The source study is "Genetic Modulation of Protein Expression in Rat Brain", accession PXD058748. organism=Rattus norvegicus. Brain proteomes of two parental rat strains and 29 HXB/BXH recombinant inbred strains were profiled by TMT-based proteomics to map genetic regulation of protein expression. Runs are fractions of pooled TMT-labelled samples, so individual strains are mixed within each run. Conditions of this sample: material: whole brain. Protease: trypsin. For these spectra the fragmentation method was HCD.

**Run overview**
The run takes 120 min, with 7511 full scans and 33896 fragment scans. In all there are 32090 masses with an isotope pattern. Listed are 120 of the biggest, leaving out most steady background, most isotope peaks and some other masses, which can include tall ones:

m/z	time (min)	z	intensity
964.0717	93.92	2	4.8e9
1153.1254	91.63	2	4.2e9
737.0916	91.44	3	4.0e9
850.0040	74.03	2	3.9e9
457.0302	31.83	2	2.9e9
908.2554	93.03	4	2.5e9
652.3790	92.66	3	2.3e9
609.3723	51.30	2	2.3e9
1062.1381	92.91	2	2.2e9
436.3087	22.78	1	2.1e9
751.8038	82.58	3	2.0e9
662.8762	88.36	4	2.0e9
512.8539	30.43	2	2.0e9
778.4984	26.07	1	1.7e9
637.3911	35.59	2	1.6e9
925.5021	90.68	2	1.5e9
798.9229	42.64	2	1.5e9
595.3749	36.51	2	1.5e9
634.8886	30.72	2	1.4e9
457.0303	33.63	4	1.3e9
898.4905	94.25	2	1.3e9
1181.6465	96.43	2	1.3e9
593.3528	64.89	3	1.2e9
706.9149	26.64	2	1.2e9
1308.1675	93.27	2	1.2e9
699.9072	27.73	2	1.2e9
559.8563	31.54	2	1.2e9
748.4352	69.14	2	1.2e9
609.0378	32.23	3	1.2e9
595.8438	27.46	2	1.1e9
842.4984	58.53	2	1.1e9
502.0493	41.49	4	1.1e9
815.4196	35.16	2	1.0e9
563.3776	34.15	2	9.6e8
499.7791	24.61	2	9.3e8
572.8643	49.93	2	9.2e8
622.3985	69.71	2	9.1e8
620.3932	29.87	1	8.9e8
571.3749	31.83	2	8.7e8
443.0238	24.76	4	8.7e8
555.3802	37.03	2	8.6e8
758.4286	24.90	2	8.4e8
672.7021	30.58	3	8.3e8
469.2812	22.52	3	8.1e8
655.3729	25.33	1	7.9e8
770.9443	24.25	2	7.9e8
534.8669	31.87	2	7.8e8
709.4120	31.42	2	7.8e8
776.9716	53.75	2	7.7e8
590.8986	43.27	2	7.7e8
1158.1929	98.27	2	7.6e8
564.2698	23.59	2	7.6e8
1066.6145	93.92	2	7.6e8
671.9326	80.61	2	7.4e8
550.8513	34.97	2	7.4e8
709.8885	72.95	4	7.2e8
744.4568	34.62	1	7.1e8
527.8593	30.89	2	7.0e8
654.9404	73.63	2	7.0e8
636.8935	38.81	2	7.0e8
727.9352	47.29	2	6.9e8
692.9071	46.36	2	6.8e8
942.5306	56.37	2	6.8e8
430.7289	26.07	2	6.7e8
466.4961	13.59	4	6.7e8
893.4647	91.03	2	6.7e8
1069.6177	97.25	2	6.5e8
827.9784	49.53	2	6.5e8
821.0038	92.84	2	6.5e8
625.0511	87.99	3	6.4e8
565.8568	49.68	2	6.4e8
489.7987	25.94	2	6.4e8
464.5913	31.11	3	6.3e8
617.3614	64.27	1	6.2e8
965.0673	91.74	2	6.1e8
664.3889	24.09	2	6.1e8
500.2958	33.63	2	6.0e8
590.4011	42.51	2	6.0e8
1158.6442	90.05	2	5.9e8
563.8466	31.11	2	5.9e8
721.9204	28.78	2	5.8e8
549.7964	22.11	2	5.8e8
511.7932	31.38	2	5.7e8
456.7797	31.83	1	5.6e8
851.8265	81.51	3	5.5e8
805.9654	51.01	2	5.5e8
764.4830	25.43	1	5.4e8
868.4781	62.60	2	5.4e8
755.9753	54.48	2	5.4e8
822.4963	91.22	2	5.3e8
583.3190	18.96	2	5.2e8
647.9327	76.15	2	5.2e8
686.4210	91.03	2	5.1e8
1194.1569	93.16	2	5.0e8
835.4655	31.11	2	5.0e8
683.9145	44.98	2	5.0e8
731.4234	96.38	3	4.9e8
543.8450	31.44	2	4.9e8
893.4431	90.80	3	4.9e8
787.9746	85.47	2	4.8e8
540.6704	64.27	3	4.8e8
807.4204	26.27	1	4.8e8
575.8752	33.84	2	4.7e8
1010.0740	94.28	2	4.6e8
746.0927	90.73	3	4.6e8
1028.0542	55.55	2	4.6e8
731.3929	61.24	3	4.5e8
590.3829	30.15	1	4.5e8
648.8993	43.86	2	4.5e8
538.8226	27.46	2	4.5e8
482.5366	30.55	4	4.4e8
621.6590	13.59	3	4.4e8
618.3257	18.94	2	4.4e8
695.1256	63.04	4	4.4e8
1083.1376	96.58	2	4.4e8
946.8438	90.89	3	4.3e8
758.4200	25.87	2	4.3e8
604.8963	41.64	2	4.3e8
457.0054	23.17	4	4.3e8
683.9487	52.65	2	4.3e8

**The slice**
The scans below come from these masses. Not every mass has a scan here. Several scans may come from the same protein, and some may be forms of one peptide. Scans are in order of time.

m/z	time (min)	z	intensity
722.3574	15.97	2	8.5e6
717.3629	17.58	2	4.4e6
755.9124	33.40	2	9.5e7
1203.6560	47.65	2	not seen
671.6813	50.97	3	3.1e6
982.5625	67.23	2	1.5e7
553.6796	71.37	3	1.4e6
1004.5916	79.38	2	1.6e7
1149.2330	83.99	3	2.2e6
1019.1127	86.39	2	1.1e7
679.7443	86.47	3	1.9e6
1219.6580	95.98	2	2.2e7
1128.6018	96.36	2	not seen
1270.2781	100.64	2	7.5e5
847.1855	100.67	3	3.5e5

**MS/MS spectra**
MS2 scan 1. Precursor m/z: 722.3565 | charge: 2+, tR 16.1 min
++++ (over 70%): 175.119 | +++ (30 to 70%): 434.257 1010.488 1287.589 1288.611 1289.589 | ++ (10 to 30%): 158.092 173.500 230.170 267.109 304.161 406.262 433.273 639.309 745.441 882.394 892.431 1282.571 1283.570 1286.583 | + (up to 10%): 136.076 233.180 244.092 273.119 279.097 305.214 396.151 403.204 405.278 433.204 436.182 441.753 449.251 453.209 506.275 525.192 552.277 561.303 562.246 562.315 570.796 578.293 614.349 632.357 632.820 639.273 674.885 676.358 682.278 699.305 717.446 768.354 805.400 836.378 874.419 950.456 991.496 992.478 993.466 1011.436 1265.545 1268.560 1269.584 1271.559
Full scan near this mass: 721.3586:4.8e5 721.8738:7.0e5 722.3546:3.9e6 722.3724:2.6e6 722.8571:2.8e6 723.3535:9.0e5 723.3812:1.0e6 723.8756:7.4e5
Rank 1: [TMTpro]-QENESVYDR - 99%
From: Heterogeneous nuclear ribonucleoprotein U-like 1 (Hnrnpul1, D4A962)
Interpreted peaks: 136.076 -> immonium Y, 158.092 -> y1-NH3, 175.119 -> y1, 273.119 -> y2-NH3, 305.214 -> whole tag, 405.278 -> a1, 433.273 -> b1, 436.182 -> y3-NH3, 453.209 -> y3, 552.277 -> y4, 562.315 -> b2, 639.309 -> y5, 676.358 -> b3, 768.354 -> y6, 805.400 -> b4, 874.419 -> b5-H2O, 882.394 -> y7, 892.431 -> b5, 991.496 -> b6, 1011.436 -> y8, 1269.584 -> b8

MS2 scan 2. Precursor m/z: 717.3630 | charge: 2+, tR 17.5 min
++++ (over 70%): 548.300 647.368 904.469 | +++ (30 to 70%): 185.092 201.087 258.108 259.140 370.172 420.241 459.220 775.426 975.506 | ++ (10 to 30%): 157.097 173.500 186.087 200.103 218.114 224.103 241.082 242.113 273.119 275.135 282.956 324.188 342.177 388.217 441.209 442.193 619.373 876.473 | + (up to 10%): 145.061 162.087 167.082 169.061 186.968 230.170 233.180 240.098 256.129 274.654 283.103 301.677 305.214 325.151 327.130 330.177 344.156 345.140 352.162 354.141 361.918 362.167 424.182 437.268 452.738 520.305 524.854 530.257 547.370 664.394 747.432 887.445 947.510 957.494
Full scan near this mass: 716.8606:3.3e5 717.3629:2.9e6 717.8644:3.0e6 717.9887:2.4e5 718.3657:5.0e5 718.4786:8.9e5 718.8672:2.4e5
Rank 1: [TMTpro]-DQVQEAPSGQA - 99%
From: Dipeptidyl peptidase 3 (Dpp3, O55096)
Interpreted peaks: 145.061 -> internal SG, 157.097 -> internal PS-CO, 167.082 -> internal PS-H2O, 185.092 -> internal PS, 186.087 -> internal GQ, 200.103 -> y2-H2O, 201.087 -> y2-NH3, 218.114 -> y2, 224.103 -> internal PSG-H2O, 242.113 -> internal PSG, 256.129 -> internal APS, 258.108 -> y3-NH3, 273.119 -> internal SGQ, 275.135 -> y3, 305.214 -> whole tag, 344.156 -> y4-H2O, 345.140 -> y4-NH3, 362.167 -> y4, 370.172 -> internal PSGQ, 420.241 -> b1, 441.209 -> y5-H2O, 442.193 -> y5-NH3, 459.220 -> y5, 520.305 -> a2, 530.257 -> y6, 548.300 -> b2, 619.373 -> a3, 647.368 -> b3, 747.432 -> a4, 775.426 -> b4, 876.473 -> a5, 887.445 -> b5-NH3, 904.469 -> b5, 947.510 -> a6, 957.494 -> b6-H2O, 975.506 -> b6

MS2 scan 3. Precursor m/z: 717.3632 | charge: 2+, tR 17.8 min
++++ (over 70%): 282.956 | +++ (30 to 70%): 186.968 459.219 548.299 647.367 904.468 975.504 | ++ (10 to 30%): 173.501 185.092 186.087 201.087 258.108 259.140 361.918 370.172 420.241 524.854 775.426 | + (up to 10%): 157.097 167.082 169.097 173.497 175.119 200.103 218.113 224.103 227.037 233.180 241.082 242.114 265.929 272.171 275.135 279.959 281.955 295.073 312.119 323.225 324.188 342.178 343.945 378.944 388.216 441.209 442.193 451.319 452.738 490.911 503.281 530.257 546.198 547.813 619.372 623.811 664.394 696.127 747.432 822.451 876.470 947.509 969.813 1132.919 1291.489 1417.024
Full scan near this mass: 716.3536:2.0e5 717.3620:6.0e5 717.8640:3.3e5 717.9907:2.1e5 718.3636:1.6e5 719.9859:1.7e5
The same precursor as scan 2 and at about the same time. Recurring here: scan 2's b3, b4, b5, b6, y2, y3, y5 and y6.
Rank 1: [TMTpro]-DQVQEAPSGQA - 99%
From: Dipeptidyl peptidase 3 (Dpp3, O55096)
Interpreted peaks: 157.097 -> internal PS-CO, 167.082 -> internal PS-H2O, 169.097 -> internal AP, 185.092 -> internal PS, 186.087 -> internal GQ, 200.103 -> y2-H2O, 201.087 -> y2-NH3, 218.113 -> y2, 224.103 -> internal PSG-H2O, 242.114 -> internal PSG, 258.108 -> y3-NH3, 275.135 -> y3, 370.172 -> internal PSGQ, 420.241 -> b1, 441.209 -> y5-H2O, 442.193 -> y5-NH3, 459.219 -> y5, 530.257 -> y6, 548.299 -> b2, 619.372 -> a3, 647.367 -> b3, 747.432 -> a4, 775.426 -> b4, 876.470 -> a5, 904.468 -> b5, 947.509 -> a6, 975.504 -> b6

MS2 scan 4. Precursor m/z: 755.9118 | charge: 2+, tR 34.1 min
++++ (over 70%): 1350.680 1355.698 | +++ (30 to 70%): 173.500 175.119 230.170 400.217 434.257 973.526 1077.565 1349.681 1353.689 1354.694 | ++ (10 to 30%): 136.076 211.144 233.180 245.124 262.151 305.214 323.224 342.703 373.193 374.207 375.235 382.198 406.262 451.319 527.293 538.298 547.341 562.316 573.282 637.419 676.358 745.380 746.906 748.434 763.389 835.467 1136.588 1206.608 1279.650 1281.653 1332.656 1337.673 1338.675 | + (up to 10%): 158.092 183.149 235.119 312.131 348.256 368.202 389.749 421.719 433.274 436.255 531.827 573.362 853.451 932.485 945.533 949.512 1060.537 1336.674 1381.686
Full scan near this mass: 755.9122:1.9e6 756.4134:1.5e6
Rank 1: [TMTpro]-EQNSPIYISR - 99%
From: Protein lin-7 homolog A (Lin7a, Q9Z250) (or a close relative)
Interpreted peaks: 136.076 -> immonium Y, 158.092 -> y1-NH3, 175.119 -> y1, 245.124 -> y2-NH3, 262.151 -> y2, 305.214 -> whole tag, 374.207 -> internal PIY, 375.235 -> y3, 406.262 -> a1, 434.257 -> b1, 538.298 -> y4, 562.316 -> b2, 676.358 -> b3, 745.380 -> b4-H2O, 746.906 -> precursor-H2O^2, 748.434 -> y6, 763.389 -> b4, 835.467 -> y7, 932.485 -> y8-NH3, 945.533 -> a6, 949.512 -> y8, 973.526 -> b6, 1060.537 -> y9-NH3, 1077.565 -> y9, 1136.588 -> b7

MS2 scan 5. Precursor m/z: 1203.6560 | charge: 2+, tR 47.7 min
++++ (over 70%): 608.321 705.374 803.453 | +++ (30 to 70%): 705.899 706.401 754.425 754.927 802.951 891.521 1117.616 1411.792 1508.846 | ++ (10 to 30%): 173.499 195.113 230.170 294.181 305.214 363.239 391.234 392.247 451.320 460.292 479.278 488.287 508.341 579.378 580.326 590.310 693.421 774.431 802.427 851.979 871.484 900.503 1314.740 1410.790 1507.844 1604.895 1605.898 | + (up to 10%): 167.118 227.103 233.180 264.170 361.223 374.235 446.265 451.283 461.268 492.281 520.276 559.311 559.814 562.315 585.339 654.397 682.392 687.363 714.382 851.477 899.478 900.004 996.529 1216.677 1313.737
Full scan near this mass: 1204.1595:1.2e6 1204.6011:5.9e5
Rank 1: [TMTpro]-SSEPPPPPPVPEPTNAGK[TMTpro] - 99%
From: General transcription factor II-I (Gtf2i, Q5U2Y1)
Interpreted peaks: 167.118 -> internal PP-CO, 195.113 -> internal PP, 227.103 -> internal EP, 294.181 -> internal PPV, 305.214 -> whole tag, 391.234 -> internal PPPV, 392.247 -> b1, 451.283 -> a2, 451.320 -> y1, 461.268 -> b2-H2O, 479.278 -> b2, 488.287 -> internal PPPPV, 508.341 -> y2, 520.276 -> internal PPVPE, 579.378 -> y3, 580.326 -> a3, 585.339 -> internal PPPPPV, 590.310 -> b3-H2O, 608.321 -> b3, 687.363 -> b4-H2O, 693.421 -> y4, 705.374 -> b4, 705.899 -> y11^2, 706.401 -> y11^2 iso1, 754.425 -> y12^2, 754.927 -> y12^2 iso1, 774.431 -> a5, 802.427 -> b5, 802.951 -> y13^2, 851.477 -> y14^2, 871.484 -> a6, 891.521 -> y6, 899.478 -> b6, 900.004 -> y15^2, 996.529 -> b7, 1117.616 -> y8, 1216.677 -> y9, 1313.737 -> y10, 1314.740 -> y10 iso1, 1410.790 -> y11, 1411.792 -> y11 iso1, 1507.844 -> y12, 1508.846 -> y12 iso1, 1604.895 -> y13

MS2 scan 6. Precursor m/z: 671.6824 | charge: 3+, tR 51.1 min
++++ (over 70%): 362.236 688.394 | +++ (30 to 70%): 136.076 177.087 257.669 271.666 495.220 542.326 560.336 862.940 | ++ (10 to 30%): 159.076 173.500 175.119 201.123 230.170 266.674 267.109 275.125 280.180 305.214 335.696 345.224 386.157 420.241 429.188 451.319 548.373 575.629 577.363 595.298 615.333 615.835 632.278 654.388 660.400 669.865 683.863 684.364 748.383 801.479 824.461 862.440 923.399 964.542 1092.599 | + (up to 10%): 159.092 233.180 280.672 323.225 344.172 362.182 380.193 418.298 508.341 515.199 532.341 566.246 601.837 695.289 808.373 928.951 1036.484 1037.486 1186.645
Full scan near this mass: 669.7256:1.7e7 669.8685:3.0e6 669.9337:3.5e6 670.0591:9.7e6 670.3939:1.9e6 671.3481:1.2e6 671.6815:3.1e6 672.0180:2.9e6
Rank 1: [TMTpro]-GPTQIYQHHELDLSA - 99%
From: Leucine-rich repeat LGI family, member 4 (Lgi4, F7FDT1)
Interpreted peaks: 136.076 -> immonium Y, 159.076 -> y2-H2O, 177.087 -> y2, 305.214 -> whole tag, 362.182 -> internal HEL-H2O, 362.236 -> b1, 380.193 -> internal HEL, 429.188 -> internal YQH, 495.220 -> internal HELD, 532.341 -> a3, 542.326 -> b3-H2O, 560.336 -> b3, 566.246 -> internal YQHH, 615.333 -> b8^2, 615.835 -> b8^2 iso1, 660.400 -> a4, 683.863 -> b9^2, 684.364 -> b9^2 iso1, 688.394 -> b4, 748.383 -> b10^2, 801.479 -> b5, 862.440 -> b12^2, 862.940 -> b12^2 iso1, 964.542 -> b6, 1092.599 -> b7

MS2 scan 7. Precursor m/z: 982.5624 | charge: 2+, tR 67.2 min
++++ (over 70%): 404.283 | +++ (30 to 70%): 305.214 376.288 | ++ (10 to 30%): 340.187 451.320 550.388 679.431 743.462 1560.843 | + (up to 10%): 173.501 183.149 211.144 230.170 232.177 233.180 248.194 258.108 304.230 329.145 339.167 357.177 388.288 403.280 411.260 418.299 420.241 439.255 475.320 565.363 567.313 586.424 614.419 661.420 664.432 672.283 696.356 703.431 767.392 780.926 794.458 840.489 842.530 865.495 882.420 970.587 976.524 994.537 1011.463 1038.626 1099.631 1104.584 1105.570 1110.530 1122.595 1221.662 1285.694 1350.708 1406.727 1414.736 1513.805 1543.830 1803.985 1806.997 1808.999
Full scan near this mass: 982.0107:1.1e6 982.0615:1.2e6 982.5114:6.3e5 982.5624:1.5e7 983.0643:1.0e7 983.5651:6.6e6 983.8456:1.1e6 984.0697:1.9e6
Rank 1: [TMTpro]-VPLEVQEADEVK[TMTpro] - 99%
From: Valine--tRNA ligase (Vars1, Q04462)
Interpreted peaks: 183.149 -> internal PL-CO, 211.144 -> internal PL, 258.108 -> internal QE, 305.214 -> whole tag, 329.145 -> internal QEA, 339.167 -> internal EVQ-H2O, 340.187 -> internal PLE, 357.177 -> internal EVQ, 376.288 -> a1, 404.283 -> b1, 439.255 -> internal PLEV, 451.320 -> y1, 550.388 -> y2, 567.313 -> internal PLEVQ, 586.424 -> a3, 614.419 -> b3, 661.420 -> y3-H2O, 679.431 -> y3, 696.356 -> internal PLEVQE, 743.462 -> b4, 780.926 -> y11^2, 794.458 -> y4, 842.530 -> b5, 865.495 -> y5, 970.587 -> b6, 976.524 -> y6-H2O, 994.537 -> y6, 1099.631 -> b7, 1104.584 -> y7-H2O, 1105.570 -> y7-NH3, 1122.595 -> y7, 1221.662 -> y8, 1285.694 -> b9, 1350.708 -> y9, 1414.736 -> b10, 1513.805 -> b11, 1543.830 -> y11-NH3, 1560.843 -> y11

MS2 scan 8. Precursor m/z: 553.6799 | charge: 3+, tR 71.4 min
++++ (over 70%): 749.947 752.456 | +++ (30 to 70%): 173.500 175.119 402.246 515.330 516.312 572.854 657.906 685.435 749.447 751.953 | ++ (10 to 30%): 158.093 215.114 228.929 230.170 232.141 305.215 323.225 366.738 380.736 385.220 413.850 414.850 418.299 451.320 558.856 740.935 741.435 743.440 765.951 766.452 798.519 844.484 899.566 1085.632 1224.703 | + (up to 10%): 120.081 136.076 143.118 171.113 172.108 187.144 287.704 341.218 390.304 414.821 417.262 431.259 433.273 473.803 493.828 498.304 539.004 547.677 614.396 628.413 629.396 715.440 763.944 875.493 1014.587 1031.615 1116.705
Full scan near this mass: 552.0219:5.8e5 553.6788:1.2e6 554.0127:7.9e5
Rank 1: [TMTpro]-IRGETLGIIGLGR - 99%
From: C-terminal-binding protein 1 (Ctbp1, Q9Z2F5)
Interpreted peaks: 143.118 -> internal LG-CO, 158.093 -> y1-NH3, 171.113 -> internal LG, 175.119 -> y1, 215.114 -> y2-NH3, 232.141 -> y2, 287.704 -> b2^2, 305.215 -> whole tag, 341.218 -> internal GIIG, 380.736 -> b4^2, 385.220 -> y4-NH3, 390.304 -> a1, 402.246 -> y4, 418.299 -> b1, 431.259 -> b5^2, 498.304 -> y5-NH3, 515.330 -> y5, 516.312 -> b7^2, 547.677 -> precursor-H2O^3, 572.854 -> b8^2, 614.396 -> b3-NH3, 628.413 -> y6, 629.396 -> b9^2, 657.906 -> b10^2, 685.435 -> y7, 743.440 -> b4-NH3, 798.519 -> y8, 844.484 -> b5-NH3, 899.566 -> y9, 1014.587 -> b7-NH3, 1031.615 -> b7, 1085.632 -> y11, 1224.703 -> y12-NH3

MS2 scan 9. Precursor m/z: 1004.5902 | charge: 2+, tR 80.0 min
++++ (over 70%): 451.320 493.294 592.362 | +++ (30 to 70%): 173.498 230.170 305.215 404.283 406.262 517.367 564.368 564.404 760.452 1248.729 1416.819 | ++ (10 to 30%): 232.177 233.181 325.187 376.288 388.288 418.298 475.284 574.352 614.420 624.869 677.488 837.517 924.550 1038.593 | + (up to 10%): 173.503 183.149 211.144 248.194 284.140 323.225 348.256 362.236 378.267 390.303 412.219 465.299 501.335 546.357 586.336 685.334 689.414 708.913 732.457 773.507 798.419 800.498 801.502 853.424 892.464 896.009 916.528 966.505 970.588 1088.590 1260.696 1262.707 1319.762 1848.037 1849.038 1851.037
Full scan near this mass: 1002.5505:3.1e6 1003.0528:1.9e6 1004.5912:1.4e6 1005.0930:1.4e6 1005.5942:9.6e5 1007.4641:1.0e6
Rank 1: [TMTpro]-TSVPAPLNSC[Carbamidomethyl]LLK[TMTpro] - 99%
From: General transcription factor IIIC subunit 4 (Gtf3c4, A0A8I6AGY8)
Interpreted peaks: 183.149 -> internal PL-CO, 211.144 -> internal PL, 305.215 -> whole tag, 325.187 -> internal PLN, 378.267 -> a1, 406.262 -> b1, 412.219 -> internal PLNS, 451.320 -> y1, 465.299 -> a2, 475.284 -> b2-H2O, 493.294 -> b2, 564.368 -> a3, 564.404 -> y2, 574.352 -> b3-H2O, 592.362 -> b3, 624.869 -> y8^2, 677.488 -> y3, 685.334 -> internal PLNSC[Carbamidomethyl]L, 689.414 -> b4, 708.913 -> y10^2, 732.457 -> a5, 760.452 -> b5, 837.517 -> y4, 924.550 -> y5, 970.588 -> b7, 1038.593 -> y6, 1248.729 -> y8, 1319.762 -> y9, 1416.819 -> y10

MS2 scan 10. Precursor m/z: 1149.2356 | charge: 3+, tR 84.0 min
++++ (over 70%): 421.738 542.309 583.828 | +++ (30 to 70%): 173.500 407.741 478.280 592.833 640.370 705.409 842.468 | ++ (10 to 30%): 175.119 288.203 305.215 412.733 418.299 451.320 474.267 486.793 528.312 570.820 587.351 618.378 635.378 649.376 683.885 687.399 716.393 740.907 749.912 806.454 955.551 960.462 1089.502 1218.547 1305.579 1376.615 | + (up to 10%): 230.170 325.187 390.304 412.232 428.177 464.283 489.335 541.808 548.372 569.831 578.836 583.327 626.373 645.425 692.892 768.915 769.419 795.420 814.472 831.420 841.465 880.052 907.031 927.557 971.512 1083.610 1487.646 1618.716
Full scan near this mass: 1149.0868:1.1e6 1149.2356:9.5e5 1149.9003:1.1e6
Rank 1: [TMTpro]-IAESHLQTISNLSENQASEEEDELGELR - 99%
From: Protein phosphatase 1 regulatory subunit 1B (Ppp1r1b, Q6J4I0)
Interpreted peaks: 175.119 -> y1, 288.203 -> y2, 305.215 -> whole tag, 390.304 -> a1, 412.733 -> b5-H2O^2, 418.299 -> b1, 421.738 -> b5^2, 474.267 -> y4, 478.280 -> b6^2, 489.335 -> b2, 542.309 -> b7^2, 583.828 -> b8-H2O^2, 587.351 -> y5, 592.833 -> b8^2, 618.378 -> b3, 640.370 -> b9-H2O^2, 649.376 -> b9^2, 683.885 -> b10-H2O^2, 687.399 -> b4-H2O, 692.892 -> b10^2, 705.409 -> b4, 716.393 -> y6, 740.907 -> b11-H2O^2, 749.912 -> b11^2, 806.454 -> b12^2, 814.472 -> a5, 831.420 -> y7, 841.465 -> b13-NH3^2, 842.468 -> b5, 927.557 -> a6, 955.551 -> b6, 960.462 -> y8, 971.512 -> b15^2, 1083.610 -> b7, 1089.502 -> y9, 1218.547 -> y10, 1305.579 -> y11, 1376.615 -> y12, 1487.646 -> y13-NH3, 1618.716 -> y14

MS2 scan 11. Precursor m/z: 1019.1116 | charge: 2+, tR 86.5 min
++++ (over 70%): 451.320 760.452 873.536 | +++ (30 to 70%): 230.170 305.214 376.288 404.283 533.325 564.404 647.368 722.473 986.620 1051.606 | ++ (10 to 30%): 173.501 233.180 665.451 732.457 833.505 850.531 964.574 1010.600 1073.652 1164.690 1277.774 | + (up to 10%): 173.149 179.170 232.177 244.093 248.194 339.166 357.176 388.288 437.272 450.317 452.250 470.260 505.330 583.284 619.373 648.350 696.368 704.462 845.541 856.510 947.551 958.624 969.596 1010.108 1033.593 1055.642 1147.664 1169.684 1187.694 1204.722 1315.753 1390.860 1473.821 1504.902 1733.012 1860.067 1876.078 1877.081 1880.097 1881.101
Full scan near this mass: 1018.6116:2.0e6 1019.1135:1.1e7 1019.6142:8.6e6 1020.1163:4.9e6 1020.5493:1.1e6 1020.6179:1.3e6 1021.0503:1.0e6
Rank 1: [TMTpro]-VENLLLSNQGTIK[TMTpro] - 99%
From: Cyclin-G-associated kinase (Gak, P97874)
Interpreted peaks: 244.093 -> internal EN, 305.214 -> whole tag, 339.166 -> internal ENL-H2O, 357.176 -> internal ENL, 376.288 -> a1, 404.283 -> b1, 451.320 -> y1, 470.260 -> internal ENLL, 505.330 -> a2, 533.325 -> b2, 564.404 -> y2, 619.373 -> a3, 647.368 -> b3, 665.451 -> y3, 704.462 -> y4-H2O, 722.473 -> y4, 732.457 -> a4, 760.452 -> b4, 833.505 -> y5-NH3, 845.541 -> a5, 850.531 -> y5, 856.510 -> b5-NH3, 873.536 -> b5, 947.551 -> y6-NH3, 958.624 -> a6, 964.574 -> y6, 969.596 -> b6-NH3, 986.620 -> b6, 1010.108 -> precursor-H2O^2, 1010.600 -> precursor-NH3^2, 1033.593 -> y7-H2O, 1051.606 -> y7, 1055.642 -> b7-H2O, 1073.652 -> b7, 1147.664 -> y8-NH3, 1164.690 -> y8, 1169.684 -> b8-H2O, 1187.694 -> b8, 1277.774 -> y9, 1315.753 -> b9, 1390.860 -> y10, 1473.821 -> b11, 1504.902 -> y11

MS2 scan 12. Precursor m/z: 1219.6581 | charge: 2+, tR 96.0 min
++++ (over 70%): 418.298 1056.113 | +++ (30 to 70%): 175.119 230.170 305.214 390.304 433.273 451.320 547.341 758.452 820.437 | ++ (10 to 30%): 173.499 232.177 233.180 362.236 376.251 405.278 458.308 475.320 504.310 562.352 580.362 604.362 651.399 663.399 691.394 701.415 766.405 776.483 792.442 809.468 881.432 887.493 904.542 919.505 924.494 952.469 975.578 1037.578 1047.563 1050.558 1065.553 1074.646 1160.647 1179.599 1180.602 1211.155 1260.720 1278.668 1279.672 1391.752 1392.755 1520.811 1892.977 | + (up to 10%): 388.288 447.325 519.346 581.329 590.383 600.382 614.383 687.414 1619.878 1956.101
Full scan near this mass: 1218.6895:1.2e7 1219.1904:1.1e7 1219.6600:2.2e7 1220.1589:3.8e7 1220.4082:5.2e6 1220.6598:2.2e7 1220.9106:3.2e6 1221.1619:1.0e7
Rank 1: [TMTpro]-LEGSEVQLVEYEASAAGLIR - 99%
From: Dipeptidyl peptidase 3 (Dpp3, O55096)
Interpreted peaks: 175.119 -> y1, 305.214 -> whole tag, 390.304 -> a1, 418.298 -> b1, 458.308 -> y4, 519.346 -> a2, 547.341 -> b2, 600.382 -> y6, 604.362 -> b3, 663.399 -> a4, 687.414 -> y7, 691.394 -> b4, 758.452 -> y8, 792.442 -> a5, 820.437 -> b5, 887.493 -> y9, 919.505 -> b6, 1047.563 -> b7, 1050.558 -> y10, 1160.647 -> b8, 1179.599 -> y11, 1180.602 -> y11 iso1, 1211.155 -> precursor-NH3^2, 1278.668 -> y12, 1279.672 -> y12 iso1, 1391.752 -> y13, 1392.755 -> y13 iso1

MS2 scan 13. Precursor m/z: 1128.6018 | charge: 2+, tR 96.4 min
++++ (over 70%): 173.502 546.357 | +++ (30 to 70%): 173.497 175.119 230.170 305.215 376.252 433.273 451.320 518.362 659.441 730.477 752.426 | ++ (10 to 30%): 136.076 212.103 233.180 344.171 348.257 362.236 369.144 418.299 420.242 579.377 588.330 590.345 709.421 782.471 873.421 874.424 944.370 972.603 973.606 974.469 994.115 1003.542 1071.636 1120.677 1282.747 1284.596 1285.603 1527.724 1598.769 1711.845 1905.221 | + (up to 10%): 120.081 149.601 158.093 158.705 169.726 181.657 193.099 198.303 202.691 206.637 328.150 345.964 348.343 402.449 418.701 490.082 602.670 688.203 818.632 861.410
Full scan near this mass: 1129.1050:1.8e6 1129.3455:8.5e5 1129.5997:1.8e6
Rank 1: [TMTpro]-AGLLALEFYTPETANWR - 99%
From: Dipeptidyl peptidase 3 (Dpp3, O55096)
Interpreted peaks: 120.081 -> immonium F, 136.076 -> immonium Y, 158.093 -> y1-NH3, 175.119 -> y1, 305.215 -> whole tag, 328.150 -> internal TPE, 344.171 -> y2-NH3, 348.257 -> a1, 376.252 -> b1, 433.273 -> b2, 518.362 -> a3, 546.357 -> b3, 659.441 -> b4, 730.477 -> b5, 873.421 -> y7, 972.603 -> b7, 974.469 -> y8, 1282.747 -> b9, 1284.596 -> y10, 1285.603 -> y10 iso1

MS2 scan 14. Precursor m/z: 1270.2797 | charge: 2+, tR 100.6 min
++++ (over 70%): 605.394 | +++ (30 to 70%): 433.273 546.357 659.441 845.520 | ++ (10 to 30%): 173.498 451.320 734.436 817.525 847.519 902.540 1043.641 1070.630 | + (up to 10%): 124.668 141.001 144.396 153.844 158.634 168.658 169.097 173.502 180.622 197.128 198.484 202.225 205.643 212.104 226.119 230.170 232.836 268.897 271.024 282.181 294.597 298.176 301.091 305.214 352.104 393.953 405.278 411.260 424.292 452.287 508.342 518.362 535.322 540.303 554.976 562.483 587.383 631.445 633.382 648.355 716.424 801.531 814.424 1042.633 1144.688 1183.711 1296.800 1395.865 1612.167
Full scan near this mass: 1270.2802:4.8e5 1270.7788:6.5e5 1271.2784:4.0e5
Rank 1: [TMTpro]-QLLWGPALLVTPVLEPGK[TMTpro] - 99%
From: Lysosomal alpha-glucosidase (Gaa, A6HL76)
Interpreted peaks: 169.097 -> internal PA, 197.128 -> internal PV, 226.119 -> internal GPA, 282.181 -> internal PAL, 298.176 -> internal VTP, 305.214 -> whole tag, 405.278 -> a1, 411.260 -> internal LVTP, 433.273 -> b1, 451.320 -> y1, 508.342 -> y2, 518.362 -> a2, 546.357 -> b2, 587.383 -> y3-H2O, 605.394 -> y3, 631.445 -> a3, 659.441 -> b3, 716.424 -> y4-H2O, 734.436 -> y4, 817.525 -> a4, 845.520 -> b4, 847.519 -> y5, 902.540 -> b5, 1042.633 -> a7, 1043.641 -> y7, 1070.630 -> b7, 1144.688 -> y8, 1183.711 -> b8, 1296.800 -> b9, 1395.865 -> b10

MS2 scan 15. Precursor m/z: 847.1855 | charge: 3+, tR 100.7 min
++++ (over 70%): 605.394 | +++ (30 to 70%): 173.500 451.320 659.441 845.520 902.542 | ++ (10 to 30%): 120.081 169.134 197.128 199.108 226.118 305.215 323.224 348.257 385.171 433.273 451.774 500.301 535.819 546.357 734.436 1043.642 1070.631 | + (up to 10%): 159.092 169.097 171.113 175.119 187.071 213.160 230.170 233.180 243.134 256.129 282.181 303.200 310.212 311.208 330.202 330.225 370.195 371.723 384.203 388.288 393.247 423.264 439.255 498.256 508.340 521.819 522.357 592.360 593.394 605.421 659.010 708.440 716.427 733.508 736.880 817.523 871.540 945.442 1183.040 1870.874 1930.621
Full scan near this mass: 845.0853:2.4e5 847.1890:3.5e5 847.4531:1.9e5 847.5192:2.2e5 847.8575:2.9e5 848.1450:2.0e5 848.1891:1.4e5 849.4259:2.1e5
The same neutral mass as scan 14, at another charge and at about the same time. Recurring here: that scan's b4, b5, b7, y1, y2, y3, y4 and y7.
Rank 1: [TMTpro]-QLLWGPALLVTPVLEPGK[TMTpro] - 99%
From: Lysosomal alpha-glucosidase (Gaa, A6HL76)
Interpreted peaks: 159.092 -> immonium W, 169.097 -> internal PA, 169.134 -> internal PV-CO, 171.113 -> internal TP-CO, 197.128 -> internal PV, 199.108 -> internal TP, 213.160 -> internal LV, 226.118 -> internal GPA, 243.134 -> internal LE, 282.181 -> internal PAL, 303.200 -> y3^2, 305.215 -> whole tag, 310.212 -> internal PVL, 433.273 -> b1, 439.255 -> internal PVLE, 451.320 -> y1, 508.340 -> y2, 546.357 -> b2, 605.394 -> y3, 659.441 -> b3, 716.427 -> y4-H2O, 734.436 -> y4, 817.523 -> a4, 845.520 -> b4, 902.542 -> b5, 1043.642 -> y7, 1070.631 -> b7

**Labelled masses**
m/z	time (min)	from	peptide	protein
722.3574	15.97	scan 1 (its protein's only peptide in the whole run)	[TMTpro]-QENESVYDR	Hnrnpul1 (rests on one peptide)
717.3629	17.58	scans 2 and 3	[TMTpro]-DQVQEAPSGQA	Dpp3
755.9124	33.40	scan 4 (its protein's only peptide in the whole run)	[TMTpro]-EQNSPIYISR	Lin7a (or a close relative) (rests on one peptide)
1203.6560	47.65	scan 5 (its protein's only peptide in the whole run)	[TMTpro]-SSEPPPPPPVPEPTNAGK[TMTpro]	Gtf2i (rests on one peptide)
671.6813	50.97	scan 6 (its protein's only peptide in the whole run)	[TMTpro]-GPTQIYQHHELDLSA	Lgi4 (rests on one peptide)
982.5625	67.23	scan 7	[TMTpro]-VPLEVQEADEVK[TMTpro]	Vars1
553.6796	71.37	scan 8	[TMTpro]-IRGETLGIIGLGR	Ctbp1
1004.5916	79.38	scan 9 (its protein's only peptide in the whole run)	[TMTpro]-TSVPAPLNSC[Carbamidomethyl]LLK[TMTpro]	Gtf3c4 (rests on one peptide)
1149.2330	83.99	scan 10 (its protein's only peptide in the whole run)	[TMTpro]-IAESHLQTISNLSENQASEEEDELGELR	Ppp1r1b (rests on one peptide)
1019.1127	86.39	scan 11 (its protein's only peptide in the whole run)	[TMTpro]-VENLLLSNQGTIK[TMTpro]	Gak (rests on one peptide)
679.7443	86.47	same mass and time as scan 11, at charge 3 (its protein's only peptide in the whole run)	[TMTpro]-VENLLLSNQGTIK[TMTpro]	Gak (rests on one peptide)
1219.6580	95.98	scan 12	[TMTpro]-LEGSEVQLVEYEASAAGLIR	Dpp3
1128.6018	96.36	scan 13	[TMTpro]-AGLLALEFYTPETANWR	Dpp3
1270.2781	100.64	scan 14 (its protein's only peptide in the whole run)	[TMTpro]-QLLWGPALLVTPVLEPGK[TMTpro]	Gaa (rests on one peptide)
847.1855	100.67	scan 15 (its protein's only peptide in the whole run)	[TMTpro]-QLLWGPALLVTPVLEPGK[TMTpro]	Gaa (rests on one peptide)

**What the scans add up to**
- Scans 2, 3, 12 and 13: 3 peptides of Dipeptidyl peptidase 3 (Dpp3, O55096). These scans cover residues 549-565, 679-698 and 728-738 of its 738 residues.